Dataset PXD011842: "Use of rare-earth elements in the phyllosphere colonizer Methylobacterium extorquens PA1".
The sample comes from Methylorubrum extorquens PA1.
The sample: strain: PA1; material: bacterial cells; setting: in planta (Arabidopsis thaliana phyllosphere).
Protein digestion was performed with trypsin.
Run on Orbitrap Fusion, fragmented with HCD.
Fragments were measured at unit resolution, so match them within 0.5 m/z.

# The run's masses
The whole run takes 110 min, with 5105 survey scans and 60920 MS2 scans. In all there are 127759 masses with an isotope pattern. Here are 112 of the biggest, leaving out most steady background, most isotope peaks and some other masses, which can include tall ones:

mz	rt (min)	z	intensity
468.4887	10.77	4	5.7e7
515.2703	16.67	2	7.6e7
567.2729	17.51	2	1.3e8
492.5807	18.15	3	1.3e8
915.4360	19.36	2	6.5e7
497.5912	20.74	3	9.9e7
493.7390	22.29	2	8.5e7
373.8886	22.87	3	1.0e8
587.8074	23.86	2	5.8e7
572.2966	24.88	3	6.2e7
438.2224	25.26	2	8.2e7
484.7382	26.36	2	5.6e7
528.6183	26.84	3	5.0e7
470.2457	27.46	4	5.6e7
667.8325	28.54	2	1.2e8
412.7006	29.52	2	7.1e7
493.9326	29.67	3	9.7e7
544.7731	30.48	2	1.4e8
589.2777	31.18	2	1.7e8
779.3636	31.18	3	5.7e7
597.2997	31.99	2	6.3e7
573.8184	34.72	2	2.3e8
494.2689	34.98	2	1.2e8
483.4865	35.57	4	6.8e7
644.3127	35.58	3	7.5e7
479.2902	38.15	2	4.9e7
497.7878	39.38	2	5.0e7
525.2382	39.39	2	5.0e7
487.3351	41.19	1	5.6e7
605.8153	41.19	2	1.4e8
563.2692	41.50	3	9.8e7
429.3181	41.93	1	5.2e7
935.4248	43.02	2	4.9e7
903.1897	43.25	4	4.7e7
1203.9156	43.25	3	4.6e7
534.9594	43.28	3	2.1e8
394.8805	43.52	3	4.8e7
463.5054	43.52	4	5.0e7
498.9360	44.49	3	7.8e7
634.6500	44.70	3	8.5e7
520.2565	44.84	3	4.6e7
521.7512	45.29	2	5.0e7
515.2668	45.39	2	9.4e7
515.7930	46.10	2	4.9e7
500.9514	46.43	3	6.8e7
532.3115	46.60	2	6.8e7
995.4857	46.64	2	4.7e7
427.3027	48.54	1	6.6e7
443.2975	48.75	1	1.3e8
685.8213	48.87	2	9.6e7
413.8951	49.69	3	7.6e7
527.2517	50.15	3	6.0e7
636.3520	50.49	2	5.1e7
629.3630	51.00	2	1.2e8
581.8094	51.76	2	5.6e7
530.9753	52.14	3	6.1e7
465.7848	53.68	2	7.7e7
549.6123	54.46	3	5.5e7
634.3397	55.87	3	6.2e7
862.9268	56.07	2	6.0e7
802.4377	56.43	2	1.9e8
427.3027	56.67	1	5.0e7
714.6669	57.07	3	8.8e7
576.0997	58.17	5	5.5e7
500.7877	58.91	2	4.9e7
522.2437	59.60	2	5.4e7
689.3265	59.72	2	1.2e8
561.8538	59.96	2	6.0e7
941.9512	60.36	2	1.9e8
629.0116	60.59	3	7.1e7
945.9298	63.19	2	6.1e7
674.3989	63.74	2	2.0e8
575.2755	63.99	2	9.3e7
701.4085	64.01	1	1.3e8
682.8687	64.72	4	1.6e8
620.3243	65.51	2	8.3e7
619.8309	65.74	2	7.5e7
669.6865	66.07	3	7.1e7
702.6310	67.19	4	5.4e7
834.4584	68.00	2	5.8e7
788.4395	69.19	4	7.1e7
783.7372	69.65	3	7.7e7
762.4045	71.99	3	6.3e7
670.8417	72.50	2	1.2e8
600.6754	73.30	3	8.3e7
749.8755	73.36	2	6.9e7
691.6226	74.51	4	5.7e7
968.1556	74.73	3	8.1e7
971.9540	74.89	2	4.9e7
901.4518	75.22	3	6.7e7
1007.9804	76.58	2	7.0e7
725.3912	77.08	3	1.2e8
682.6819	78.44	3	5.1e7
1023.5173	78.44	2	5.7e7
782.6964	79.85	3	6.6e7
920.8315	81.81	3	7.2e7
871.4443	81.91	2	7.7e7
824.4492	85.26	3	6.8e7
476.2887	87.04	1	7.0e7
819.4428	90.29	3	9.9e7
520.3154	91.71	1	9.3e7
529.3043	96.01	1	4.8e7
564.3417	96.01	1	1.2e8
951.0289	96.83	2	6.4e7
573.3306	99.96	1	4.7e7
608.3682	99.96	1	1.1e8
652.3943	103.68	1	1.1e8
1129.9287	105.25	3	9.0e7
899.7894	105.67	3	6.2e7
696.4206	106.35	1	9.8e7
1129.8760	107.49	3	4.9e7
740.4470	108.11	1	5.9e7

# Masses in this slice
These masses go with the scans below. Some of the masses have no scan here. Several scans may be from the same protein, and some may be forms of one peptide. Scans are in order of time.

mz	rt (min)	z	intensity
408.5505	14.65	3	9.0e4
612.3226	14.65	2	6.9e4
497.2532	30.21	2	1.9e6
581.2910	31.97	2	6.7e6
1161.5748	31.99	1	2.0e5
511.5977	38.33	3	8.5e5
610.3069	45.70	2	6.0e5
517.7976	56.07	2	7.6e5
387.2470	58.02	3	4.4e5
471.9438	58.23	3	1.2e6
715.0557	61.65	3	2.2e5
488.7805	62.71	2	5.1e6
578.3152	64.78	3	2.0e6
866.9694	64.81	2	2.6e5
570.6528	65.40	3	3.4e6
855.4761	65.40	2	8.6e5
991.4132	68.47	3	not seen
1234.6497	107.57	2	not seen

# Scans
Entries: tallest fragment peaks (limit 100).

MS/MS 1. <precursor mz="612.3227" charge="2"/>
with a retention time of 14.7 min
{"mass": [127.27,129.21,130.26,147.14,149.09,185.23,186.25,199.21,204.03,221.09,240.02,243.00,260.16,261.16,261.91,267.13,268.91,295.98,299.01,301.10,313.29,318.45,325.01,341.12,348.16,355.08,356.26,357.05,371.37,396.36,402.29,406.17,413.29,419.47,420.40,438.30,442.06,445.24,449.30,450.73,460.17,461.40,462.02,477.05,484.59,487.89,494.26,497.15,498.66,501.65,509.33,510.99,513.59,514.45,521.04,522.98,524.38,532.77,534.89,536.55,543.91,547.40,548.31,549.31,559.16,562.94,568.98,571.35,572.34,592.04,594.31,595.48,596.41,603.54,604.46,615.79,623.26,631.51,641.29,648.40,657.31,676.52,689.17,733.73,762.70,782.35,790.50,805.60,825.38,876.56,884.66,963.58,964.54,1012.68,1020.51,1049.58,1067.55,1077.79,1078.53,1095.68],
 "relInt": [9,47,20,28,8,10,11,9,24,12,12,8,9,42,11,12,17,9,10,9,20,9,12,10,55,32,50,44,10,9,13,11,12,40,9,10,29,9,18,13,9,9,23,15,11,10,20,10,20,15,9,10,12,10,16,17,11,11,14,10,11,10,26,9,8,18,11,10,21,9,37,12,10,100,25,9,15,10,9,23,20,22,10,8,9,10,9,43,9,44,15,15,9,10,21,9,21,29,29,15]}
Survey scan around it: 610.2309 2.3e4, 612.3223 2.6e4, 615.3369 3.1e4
Peak assignments:
y1: 147.14
y2: 204.03
y3: 261.16
y4: 348.16
y5: 419.47
y6: 548.31
y7++: 356.26
y8: 782.35
y11: 1067.55
b3: 341.12
b6: 676.52
b7: 805.60
b8: 876.56
b9: 963.58
b10: 1020.51
a1: 129.21
a3: 313.29
precursor-H2O++: 603.54
y5 M+1: 420.40
y6 M+1: 549.31
b9 M+1: 964.54
Leading candidate: RAITAYEASGGK
Assignment confidence: near certain, 99%

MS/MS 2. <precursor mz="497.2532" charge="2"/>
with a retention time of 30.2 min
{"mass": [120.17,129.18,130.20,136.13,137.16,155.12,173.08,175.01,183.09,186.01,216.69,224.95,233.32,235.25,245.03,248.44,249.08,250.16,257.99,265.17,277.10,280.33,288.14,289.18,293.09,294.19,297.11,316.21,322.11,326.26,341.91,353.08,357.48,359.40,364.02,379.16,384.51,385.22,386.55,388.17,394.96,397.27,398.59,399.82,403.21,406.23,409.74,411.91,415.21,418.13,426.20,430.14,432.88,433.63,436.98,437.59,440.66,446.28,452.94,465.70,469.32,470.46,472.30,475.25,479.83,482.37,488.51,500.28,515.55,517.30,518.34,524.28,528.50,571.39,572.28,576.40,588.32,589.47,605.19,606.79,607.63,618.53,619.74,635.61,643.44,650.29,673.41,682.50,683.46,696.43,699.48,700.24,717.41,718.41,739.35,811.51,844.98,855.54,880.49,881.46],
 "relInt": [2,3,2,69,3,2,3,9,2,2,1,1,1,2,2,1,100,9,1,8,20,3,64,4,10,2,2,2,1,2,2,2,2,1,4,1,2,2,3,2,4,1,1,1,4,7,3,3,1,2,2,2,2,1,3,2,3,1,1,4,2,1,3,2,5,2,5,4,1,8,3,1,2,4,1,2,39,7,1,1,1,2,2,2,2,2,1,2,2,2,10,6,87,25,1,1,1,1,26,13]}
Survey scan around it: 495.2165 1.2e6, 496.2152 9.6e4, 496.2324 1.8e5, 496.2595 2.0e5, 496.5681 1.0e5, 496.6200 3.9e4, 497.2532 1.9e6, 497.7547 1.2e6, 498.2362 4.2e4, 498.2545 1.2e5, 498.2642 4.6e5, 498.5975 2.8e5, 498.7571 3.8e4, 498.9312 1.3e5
Peak assignments:
y1: 175.01
y2: 288.14
y3: 403.21
y4: 517.30
y5: 588.32
y6: 717.41
y7: 880.49
b2: 277.10
b3: 406.23
y4-NH3: 500.28
y5-NH3: 571.39
a2: 249.08
immonium Y: 136.13
y4 M+1: 518.34
y5-NH3 M+1: 572.28
y5 M+1: 589.47
y6 M+1: 718.41
y7 M+1: 881.46
Leading candidate: IYEANDLR
Assignment confidence: near certain, 99%

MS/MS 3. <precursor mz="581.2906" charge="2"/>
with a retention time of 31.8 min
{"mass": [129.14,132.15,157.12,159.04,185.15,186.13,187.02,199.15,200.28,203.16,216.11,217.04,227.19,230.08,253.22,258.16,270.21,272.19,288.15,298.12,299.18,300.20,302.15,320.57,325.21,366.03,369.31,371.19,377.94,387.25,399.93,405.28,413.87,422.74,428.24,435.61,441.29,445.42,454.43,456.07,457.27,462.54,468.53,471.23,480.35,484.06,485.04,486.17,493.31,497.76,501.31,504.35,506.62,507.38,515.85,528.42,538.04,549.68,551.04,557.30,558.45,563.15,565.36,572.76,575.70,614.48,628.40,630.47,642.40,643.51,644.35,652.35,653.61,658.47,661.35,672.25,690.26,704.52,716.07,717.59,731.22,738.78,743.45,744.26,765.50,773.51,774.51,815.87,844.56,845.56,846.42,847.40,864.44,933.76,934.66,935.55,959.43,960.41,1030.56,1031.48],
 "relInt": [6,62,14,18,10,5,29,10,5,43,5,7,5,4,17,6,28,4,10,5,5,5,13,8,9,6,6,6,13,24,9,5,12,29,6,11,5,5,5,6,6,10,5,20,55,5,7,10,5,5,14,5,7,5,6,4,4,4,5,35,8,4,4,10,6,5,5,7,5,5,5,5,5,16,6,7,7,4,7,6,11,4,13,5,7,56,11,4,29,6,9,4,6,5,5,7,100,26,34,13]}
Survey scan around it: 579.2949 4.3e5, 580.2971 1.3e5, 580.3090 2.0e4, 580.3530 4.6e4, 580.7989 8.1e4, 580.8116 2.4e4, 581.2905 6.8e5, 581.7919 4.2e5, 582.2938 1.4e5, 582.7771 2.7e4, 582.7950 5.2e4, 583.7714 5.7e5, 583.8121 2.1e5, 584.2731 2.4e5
Peak assignments:
y1: 132.15
y2: 203.16
y5: 504.35
b2: 270.21
b4: 428.24
b5: 557.30
b6: 658.47
b7: 773.51
b8: 844.56
b8++: 422.74
b9: 959.43
b9++: 480.35
b10: 1030.56
y2-H2O: 185.15
b2-NH3: 253.22
b5 M+1: 558.45
b7 M+1: 774.51
b8 M+1: 845.56
b9 M+1: 960.41
Leading candidate: IRTGETDADAL
Assignment confidence: near certain, 99%

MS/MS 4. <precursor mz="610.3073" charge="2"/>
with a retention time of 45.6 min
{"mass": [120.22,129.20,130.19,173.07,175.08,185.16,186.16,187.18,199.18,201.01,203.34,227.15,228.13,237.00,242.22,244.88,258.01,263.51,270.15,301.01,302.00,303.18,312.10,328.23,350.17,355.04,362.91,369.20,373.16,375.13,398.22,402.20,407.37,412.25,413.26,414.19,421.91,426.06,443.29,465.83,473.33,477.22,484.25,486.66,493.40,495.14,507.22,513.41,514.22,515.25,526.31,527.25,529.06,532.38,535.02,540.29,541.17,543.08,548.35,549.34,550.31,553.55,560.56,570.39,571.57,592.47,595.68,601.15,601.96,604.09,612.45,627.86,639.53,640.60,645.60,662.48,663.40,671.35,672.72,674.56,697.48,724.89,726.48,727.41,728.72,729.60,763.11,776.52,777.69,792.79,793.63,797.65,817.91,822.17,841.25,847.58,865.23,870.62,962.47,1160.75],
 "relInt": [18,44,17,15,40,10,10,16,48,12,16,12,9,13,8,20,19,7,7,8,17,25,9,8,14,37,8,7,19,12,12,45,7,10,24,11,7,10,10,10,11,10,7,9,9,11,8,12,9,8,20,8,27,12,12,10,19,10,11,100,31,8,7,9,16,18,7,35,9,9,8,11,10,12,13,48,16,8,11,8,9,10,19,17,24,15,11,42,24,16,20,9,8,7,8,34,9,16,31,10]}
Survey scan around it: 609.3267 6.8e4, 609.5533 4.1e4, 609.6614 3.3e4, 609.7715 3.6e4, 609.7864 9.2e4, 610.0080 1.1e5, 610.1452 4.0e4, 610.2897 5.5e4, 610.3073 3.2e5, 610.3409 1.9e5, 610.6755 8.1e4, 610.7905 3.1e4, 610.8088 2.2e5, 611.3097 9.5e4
Peak assignments:
y1: 175.08
y2: 303.18
y3: 402.20
y4: 549.34
y5: 662.48
y6: 776.52
y7: 847.58
y8: 962.47
b2: 129.20
b3: 258.01
b4: 373.16
b7: 671.35
b4-H2O: 355.04
b6-H2O: 540.29
b6-NH3: 541.17
precursor-H2O++: 601.15
immonium F: 120.22
y4 M+1: 550.31
y5 M+1: 663.40
y6 M+1: 777.69
Leading candidate: AGEDANLFVQR
Assignment confidence: near certain, 99%

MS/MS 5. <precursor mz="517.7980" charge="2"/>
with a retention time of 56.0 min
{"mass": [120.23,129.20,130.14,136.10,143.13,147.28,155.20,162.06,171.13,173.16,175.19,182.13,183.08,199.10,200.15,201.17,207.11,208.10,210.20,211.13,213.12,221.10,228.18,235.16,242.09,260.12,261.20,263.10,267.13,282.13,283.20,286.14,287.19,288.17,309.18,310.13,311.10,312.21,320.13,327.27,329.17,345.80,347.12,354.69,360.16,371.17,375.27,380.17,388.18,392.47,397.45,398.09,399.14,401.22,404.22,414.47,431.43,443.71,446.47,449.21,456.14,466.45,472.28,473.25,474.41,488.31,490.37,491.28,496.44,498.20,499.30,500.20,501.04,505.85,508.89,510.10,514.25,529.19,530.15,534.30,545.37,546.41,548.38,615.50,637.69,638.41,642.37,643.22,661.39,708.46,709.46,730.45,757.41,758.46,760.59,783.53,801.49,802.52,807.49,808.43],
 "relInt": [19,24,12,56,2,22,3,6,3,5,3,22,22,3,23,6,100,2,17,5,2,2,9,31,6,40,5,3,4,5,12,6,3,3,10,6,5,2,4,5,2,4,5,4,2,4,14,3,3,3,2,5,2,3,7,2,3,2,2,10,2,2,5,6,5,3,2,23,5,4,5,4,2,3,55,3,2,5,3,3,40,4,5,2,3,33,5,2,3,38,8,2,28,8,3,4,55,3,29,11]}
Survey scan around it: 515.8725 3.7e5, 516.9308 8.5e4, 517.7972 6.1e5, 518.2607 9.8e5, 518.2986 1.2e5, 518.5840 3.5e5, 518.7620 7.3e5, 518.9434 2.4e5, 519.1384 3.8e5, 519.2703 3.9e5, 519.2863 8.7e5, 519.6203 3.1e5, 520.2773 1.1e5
Peak assignments:
y1: 147.28
y2: 260.12
y3: 375.27
y4: 488.31
y5: 545.37
y6: 708.46
y7: 807.49
b2: 228.18
b3: 327.27
b4: 490.37
y1-H2O: 129.20
b2-H2O: 210.20
b3-H2O: 309.18
b4-H2O: 472.28
b4-NH3: 473.25
b6-H2O: 642.37
b7-H2O: 757.41
a2: 200.15
precursor-H2O++: 508.89
immonium Y: 136.10
y5 M+1: 546.41
b6-H2O M+1: 643.22
y6 M+1: 709.46
y7 M+1: 808.43
Leading candidate: QVVYGIDIK
Assignment confidence: near certain, 99%

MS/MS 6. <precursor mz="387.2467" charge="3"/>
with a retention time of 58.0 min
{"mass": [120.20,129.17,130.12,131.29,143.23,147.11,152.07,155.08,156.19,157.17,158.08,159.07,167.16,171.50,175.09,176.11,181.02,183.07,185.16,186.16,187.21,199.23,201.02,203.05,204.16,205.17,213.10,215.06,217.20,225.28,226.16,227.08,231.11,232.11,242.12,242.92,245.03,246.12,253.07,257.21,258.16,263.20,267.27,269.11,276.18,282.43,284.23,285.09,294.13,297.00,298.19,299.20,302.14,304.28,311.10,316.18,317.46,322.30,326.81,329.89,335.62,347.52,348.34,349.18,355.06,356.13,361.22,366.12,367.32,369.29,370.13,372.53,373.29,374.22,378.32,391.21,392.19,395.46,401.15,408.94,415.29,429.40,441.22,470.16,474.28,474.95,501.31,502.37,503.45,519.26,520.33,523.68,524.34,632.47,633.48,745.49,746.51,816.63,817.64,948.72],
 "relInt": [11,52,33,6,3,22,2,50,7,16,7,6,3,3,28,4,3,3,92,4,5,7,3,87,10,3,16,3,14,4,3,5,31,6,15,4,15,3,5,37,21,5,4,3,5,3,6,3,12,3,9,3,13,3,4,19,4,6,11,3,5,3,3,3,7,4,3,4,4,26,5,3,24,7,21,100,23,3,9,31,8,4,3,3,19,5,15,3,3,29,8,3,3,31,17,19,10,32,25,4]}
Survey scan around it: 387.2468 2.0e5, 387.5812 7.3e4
Peak assignments:
y1: 147.11
y2: 294.13
y3: 391.21
y4: 519.26
y5: 632.47
y6: 745.49
y7: 816.63
y7++: 408.94
y8++: 474.28
b2: 213.10
b4: 415.29
y1-H2O: 129.17
y2-H2O: 276.18
y4-H2O: 501.31
a2: 185.16
a3: 316.18
y6++ or y3-H2O: 373.29
immonium F: 120.20
y3 M+1: 392.19
y4 M+1: 520.33
y5 M+1: 633.48
y6 M+1: 746.51
Leading candidate: IVMAIIKPFK
Assignment confidence: near certain, 99%

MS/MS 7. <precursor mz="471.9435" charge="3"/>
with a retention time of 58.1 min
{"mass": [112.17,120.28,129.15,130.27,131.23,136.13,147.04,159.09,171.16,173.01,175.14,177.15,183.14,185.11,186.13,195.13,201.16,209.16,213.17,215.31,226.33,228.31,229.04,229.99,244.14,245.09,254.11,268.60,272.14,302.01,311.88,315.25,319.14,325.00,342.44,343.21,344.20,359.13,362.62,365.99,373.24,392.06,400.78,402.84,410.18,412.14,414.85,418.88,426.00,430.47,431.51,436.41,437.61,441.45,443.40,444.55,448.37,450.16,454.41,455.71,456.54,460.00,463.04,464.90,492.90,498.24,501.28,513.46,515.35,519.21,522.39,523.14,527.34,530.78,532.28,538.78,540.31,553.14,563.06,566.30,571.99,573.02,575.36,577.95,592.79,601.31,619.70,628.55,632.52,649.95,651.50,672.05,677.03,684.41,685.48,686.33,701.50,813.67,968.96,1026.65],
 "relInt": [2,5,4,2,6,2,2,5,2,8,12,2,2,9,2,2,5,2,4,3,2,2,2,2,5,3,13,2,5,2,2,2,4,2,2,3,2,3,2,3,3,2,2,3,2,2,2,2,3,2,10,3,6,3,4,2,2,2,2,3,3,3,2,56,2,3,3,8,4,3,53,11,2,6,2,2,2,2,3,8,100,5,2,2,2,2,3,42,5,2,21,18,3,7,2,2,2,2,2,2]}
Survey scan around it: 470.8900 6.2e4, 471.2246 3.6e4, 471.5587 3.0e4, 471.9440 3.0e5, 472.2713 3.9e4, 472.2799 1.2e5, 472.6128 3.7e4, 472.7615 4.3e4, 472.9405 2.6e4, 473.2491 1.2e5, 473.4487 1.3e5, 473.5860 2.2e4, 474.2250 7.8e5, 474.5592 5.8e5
Peak assignments:
y1: 175.14
y4: 515.35
y6: 701.50
y8++: 436.41
y9++: 464.90
y10++: 522.39
y11++: 571.99
y12++: 628.55
y13++: 672.05
b2: 159.09
b3: 272.14
b3-H2O: 254.11
Leading candidate: ASIVDGAVSVALRR
Assignment confidence: near certain, 99%

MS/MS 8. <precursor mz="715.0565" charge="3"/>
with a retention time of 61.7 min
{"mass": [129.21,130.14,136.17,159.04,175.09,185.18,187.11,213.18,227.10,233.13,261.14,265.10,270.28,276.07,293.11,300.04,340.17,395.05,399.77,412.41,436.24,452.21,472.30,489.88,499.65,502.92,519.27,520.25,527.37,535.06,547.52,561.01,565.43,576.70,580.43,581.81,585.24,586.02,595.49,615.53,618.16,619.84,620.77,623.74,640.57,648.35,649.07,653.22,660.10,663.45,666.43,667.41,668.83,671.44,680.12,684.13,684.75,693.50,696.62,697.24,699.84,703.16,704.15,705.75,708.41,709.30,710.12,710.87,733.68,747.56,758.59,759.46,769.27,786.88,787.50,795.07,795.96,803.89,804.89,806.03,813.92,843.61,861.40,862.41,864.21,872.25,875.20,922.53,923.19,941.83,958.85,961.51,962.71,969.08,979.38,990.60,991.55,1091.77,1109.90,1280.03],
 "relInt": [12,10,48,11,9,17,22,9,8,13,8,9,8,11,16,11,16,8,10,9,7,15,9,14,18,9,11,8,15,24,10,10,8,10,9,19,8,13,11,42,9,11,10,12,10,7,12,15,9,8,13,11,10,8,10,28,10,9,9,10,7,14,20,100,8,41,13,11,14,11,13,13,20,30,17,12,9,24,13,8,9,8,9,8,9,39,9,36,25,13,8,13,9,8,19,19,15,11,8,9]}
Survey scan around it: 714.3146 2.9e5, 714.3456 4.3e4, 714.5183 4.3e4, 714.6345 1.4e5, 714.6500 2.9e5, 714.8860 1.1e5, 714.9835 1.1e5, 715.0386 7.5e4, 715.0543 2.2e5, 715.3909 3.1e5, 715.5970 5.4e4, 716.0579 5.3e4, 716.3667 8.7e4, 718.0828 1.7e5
Peak assignments:
y1: 175.09
y3: 395.05
y4: 452.21
y5: 580.43
y12++: 640.57
y14++: 758.59
y15++: 786.88
y16++: 843.61
y17++: 872.25
y18++: 922.53
y18+++: 615.53
y19++: 979.38
b2: 187.11
b3: 300.04
b13++: 618.16
b18++: 875.20
y13-H2O++: 699.84
a2: 159.04
immonium Y: 136.17
Leading candidate: DALTGIGVHGLTVTEVKGYGR
Assignment confidence: near certain, 99%

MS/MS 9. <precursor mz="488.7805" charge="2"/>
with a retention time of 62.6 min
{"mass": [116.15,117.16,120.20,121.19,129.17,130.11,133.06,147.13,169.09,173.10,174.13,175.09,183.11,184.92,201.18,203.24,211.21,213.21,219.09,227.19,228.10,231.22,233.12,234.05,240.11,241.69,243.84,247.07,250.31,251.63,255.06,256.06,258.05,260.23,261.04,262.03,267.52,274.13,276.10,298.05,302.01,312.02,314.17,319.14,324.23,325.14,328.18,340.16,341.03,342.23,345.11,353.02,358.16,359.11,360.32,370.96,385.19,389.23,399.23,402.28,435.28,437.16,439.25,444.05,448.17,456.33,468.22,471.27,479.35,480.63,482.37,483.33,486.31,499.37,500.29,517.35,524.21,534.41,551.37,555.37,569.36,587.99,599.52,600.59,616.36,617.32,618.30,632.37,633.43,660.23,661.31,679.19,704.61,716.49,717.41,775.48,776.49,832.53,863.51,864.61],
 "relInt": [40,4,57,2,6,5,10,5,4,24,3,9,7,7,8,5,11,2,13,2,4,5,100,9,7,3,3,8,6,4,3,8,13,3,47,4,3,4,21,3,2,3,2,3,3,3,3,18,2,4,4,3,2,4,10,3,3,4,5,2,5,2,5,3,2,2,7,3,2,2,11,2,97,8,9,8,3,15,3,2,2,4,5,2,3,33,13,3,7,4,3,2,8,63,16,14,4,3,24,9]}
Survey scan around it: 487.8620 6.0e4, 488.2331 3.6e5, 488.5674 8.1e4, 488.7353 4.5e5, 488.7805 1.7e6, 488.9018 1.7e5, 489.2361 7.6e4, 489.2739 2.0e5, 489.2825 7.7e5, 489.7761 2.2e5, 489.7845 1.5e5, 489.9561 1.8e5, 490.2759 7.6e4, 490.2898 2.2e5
Peak assignments:
y1: 147.13
y2: 276.10
y3: 389.23
y4: 486.31
y5: 617.32
y6: 716.49
y7: 863.51
b2: 261.04
b3: 360.32
y1-H2O: 129.17
y2-H2O: 258.05
b3-H2O: 342.23
a2: 233.12
immonium F: 120.20
y5 M+1: 618.30
y6 M+1: 717.41
y7 M+1: 864.61
Leading candidate: IFVMPLEK
Assignment confidence: near certain, 99%

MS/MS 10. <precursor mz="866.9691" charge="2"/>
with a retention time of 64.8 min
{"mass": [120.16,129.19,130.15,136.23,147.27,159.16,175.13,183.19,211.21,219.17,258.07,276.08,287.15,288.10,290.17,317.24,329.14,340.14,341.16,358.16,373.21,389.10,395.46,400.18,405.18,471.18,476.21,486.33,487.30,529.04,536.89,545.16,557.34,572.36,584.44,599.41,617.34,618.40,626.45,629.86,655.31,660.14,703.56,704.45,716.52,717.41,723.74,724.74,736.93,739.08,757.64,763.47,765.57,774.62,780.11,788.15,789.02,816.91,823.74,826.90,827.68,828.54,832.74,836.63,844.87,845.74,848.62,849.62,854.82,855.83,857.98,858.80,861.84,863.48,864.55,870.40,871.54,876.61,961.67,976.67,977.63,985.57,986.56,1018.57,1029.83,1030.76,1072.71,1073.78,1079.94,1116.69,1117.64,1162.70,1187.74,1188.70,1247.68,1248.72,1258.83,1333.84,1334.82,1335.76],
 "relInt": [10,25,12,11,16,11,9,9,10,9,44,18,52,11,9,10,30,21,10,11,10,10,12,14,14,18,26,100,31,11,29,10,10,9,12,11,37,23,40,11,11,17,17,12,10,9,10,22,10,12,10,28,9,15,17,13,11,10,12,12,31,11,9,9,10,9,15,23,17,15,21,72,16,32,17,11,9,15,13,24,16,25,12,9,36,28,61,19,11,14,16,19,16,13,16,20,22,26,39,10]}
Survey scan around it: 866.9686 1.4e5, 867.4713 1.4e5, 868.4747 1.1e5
Relative to scan 9, the neutral mass is about 756.38 Da heavier. Recurring here: that scan's y1, y2, y4, y5, y6 and y7. Shifted by that mass: scan 9's b3 to 1116.69 (b11 here).
Peak assignments:
y1: 147.27
y2: 276.08
y4: 486.33
y5: 617.34
y6: 716.52
y7: 863.48
y8: 976.67
y12: 1333.84
y14++: 788.15
b2: 159.16
b3: 287.15
b4: 400.18
b6: 572.36
b9: 870.40
b11: 1116.69
b12: 1247.68
precursor-H2O++: 857.98
precursor-NH3++: 858.80
immonium F: 120.16
y4 M+1: 487.30
y7 M+1: 864.55
y8 M+1: 977.63
Leading candidate: TGQIGDGKIFVMPLEK
Assignment confidence: near certain, 99%

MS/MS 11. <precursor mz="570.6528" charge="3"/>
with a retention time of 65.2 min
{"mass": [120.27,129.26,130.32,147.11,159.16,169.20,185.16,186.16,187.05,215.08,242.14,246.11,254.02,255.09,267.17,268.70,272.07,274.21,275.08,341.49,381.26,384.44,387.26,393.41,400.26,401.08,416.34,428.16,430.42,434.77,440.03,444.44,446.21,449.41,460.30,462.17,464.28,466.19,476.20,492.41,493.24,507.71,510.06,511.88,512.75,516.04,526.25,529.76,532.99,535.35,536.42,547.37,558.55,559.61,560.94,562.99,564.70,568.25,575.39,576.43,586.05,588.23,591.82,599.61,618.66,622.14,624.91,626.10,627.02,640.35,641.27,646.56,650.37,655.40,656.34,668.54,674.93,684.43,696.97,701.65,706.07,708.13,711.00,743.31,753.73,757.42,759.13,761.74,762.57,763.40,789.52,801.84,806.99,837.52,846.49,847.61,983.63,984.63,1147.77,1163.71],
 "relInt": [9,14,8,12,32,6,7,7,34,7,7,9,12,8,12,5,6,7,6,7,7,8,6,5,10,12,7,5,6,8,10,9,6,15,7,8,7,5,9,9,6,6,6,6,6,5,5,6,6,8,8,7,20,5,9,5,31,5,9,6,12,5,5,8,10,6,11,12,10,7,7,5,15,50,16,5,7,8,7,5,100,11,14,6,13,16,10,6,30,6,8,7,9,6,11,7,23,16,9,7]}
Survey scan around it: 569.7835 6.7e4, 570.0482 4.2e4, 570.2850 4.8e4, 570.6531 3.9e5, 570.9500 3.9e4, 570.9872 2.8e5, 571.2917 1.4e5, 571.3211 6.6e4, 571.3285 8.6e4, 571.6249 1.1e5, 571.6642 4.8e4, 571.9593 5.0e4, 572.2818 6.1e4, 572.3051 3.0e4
Against scan 8, the neutral mass is about 433.21 Da lighter. Shared peaks include that scan's b2. Shifted by that mass, divided by the ion's charge: scan 8's y5 to 147.11 (y1 here), y17++ to 655.40 (y13++ here), y18++ to 706.07 (y14++ here), y19++ to 762.57 (y15++ here).
Peak assignments:
y1: 147.11
y2: 246.11
y4: 476.20
y5: 575.39
y7: 789.52
y8: 846.49
y9: 983.63
y9++: 492.41
y13++: 655.40
y14++: 706.07
y15++: 762.57
b2: 187.05
b4: 401.08
b14++: 668.54
a2: 159.16
a3: 272.07
precursor-H2O+++: 564.70
y8 M+1: 847.61
y9 M+1: 984.63
Leading candidate: DALTGIGVHGLTVTEVK
Assignment confidence: near certain, 99%

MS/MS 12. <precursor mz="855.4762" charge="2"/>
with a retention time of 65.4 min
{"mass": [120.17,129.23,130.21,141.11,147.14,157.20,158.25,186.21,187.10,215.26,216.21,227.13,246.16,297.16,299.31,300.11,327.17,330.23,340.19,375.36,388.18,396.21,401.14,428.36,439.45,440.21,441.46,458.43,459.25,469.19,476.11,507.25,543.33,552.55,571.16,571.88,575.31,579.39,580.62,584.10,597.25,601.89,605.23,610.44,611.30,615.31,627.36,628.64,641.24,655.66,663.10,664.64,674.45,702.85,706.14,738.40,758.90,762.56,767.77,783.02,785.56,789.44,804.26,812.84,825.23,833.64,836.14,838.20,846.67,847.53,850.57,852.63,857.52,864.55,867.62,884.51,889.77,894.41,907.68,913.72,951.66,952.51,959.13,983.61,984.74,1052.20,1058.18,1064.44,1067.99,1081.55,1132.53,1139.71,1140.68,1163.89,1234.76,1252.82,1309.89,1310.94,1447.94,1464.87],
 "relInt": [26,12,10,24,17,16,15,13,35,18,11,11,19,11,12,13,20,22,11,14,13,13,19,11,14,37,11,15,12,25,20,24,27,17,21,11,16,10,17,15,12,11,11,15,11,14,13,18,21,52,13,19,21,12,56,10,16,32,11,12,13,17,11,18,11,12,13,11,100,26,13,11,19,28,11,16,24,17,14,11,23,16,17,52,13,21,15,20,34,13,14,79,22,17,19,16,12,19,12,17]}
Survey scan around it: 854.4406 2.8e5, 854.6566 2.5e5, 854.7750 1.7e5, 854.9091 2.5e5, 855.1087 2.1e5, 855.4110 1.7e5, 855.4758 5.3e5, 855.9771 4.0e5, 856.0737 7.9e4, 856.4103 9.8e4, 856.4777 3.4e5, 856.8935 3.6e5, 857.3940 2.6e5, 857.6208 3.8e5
The same neutral mass as scan 11, in a different charge state and at about the same time. Shared peaks include scan 11's y1, y2, y5, y7, y9, y13++, y14++ and y15++.
Peak assignments:
y1: 147.14
y2: 246.16
y3: 375.36
y5: 575.31
y7: 789.44
y9: 983.61
y11: 1139.71
y12: 1252.82
y13: 1309.89
y13++: 655.66
y14++: 706.14
y15++: 762.56
b2: 187.10
b3: 300.11
b4: 401.14
b9: 864.55
b13: 1234.76
b15: 1464.87
b5-H2O: 440.21
b7-H2O: 610.44
a6: 543.33
y9 M+1: 984.74
y11 M+1: 1140.68
Leading candidate: DALTGIGVHGLTVTEVK
Assignment confidence: near certain, 99%

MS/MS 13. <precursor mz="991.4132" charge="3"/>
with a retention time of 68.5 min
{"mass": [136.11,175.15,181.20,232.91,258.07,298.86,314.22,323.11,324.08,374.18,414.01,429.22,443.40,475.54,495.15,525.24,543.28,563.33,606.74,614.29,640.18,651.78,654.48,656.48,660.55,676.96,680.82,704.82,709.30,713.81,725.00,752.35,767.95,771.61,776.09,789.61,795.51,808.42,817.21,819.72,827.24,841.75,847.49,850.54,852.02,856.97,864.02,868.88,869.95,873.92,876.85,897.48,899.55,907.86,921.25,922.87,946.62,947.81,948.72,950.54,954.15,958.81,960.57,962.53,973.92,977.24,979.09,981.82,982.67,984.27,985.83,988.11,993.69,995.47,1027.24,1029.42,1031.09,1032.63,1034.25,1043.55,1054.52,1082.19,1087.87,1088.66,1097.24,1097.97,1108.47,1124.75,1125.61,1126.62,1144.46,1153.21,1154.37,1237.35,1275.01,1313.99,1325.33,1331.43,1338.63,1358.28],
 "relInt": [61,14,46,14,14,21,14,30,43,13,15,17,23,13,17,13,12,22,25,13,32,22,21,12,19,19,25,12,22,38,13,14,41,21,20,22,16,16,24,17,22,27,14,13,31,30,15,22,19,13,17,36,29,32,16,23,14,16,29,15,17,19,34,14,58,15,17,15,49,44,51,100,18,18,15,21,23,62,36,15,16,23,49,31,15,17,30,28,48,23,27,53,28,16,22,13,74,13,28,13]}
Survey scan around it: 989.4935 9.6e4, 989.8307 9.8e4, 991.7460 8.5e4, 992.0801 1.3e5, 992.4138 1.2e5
Peak assignments:
y7: 899.55
y9: 1125.61
y15++: 850.54
y17++: 958.81
y18++: 1032.63
y20++: 1153.21
y23++: 1275.01
y24++: 1325.33
b2: 324.08
immonium Y: 136.11
y9 M+1: 1126.62
Leading candidate: YC[Carbamidomethyl]TGDALQFC[Carbamidomethyl]GGIDSDSPEMDAC[Carbamidomethyl]FKK
Assignment confidence: very likely, 90%

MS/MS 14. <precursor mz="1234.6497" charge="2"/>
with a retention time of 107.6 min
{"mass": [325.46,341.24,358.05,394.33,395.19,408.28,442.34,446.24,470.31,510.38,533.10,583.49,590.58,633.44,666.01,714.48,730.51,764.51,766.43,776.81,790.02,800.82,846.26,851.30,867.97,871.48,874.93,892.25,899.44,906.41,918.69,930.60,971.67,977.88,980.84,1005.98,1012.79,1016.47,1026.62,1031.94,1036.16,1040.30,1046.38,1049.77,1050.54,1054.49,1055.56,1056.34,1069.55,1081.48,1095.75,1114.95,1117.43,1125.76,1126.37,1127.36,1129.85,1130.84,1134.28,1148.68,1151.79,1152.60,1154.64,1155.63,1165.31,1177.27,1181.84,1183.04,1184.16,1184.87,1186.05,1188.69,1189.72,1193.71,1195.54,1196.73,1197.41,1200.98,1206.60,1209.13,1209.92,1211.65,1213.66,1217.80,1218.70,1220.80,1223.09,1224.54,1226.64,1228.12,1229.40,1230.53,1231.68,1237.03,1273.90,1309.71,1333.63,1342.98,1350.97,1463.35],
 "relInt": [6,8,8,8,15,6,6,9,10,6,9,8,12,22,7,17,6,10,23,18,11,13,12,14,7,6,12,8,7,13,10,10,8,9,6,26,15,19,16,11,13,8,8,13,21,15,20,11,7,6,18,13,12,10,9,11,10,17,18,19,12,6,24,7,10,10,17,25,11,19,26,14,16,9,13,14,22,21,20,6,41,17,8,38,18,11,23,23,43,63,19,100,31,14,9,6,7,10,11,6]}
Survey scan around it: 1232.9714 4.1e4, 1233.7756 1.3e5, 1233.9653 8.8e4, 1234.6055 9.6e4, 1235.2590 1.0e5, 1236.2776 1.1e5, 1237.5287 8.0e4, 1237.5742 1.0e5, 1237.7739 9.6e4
Peak assignments: none
Leading candidate: unassigned

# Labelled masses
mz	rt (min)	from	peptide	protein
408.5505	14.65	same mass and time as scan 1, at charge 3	RAITAYEASGGK	3',5'-cyclic-nucleotide phosphodiesterase (A0A1P8QJA7)
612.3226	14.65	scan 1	RAITAYEASGGK	3',5'-cyclic-nucleotide phosphodiesterase (A0A1P8QJA7)
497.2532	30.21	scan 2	IYEANDLR	fabA
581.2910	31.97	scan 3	IRTGETDADAL	glnK
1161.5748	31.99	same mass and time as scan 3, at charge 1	IRTGETDADAL	glnK
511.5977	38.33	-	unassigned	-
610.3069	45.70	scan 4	AGEDANLFVQR	Molybdopterin-binding protein (A0AAX3WAF9)
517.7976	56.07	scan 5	QVVYGIDIK	fabA
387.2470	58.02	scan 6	IVMAIIKPFK	glnK
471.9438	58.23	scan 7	ASIVDGAVSVALRR	DUF5076 domain-containing protein (A0AAX3WBI4)
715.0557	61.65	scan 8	DALTGIGVHGLTVTEVKGYGR	glnK
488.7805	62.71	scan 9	IFVMPLEK	glnK
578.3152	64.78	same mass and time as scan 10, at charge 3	TGQIGDGKIFVMPLEK	glnK
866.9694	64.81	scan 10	TGQIGDGKIFVMPLEK	glnK
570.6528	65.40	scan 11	DALTGIGVHGLTVTEVK	glnK
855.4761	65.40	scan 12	DALTGIGVHGLTVTEVK	glnK
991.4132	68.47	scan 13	YC[Carbamidomethyl]TGDALQFC[Carbamidomethyl]GGIDSDSPEMDAC[Carbamidomethyl]FKK	3',5'-cyclic-nucleotide phosphodiesterase (A0A1P8QJA7)
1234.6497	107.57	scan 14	unassigned	-

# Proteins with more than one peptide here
- Scans 1 and 13: 2 peptides of 3',5'-cyclic-nucleotide phosphodiesterase (KEC54_06720, A0A1P8QJA7, Methylorubrum extorquens). These scans cover residues 36-61 and 72-83 of its 83 residues.
- Scans 2 and 5: 2 peptides of 3-hydroxydecanoyl-[acyl-carrier-protein] dehydratase (fabA, A0A1S1P7Z1, Methylorubrum extorquens). These scans cover residues 135-143 and 166-173 of its 179 residues.
- Scans 3, 6, 8, 9, 10, 11 and 12: 6 peptides of Nitrogen regulatory protein P-II (glnK, A0A1S1P2Q9, Methylorubrum extorquens). These scans cover residues 3-12, 18-38, 83-98 and 102-112 of its 112 residues.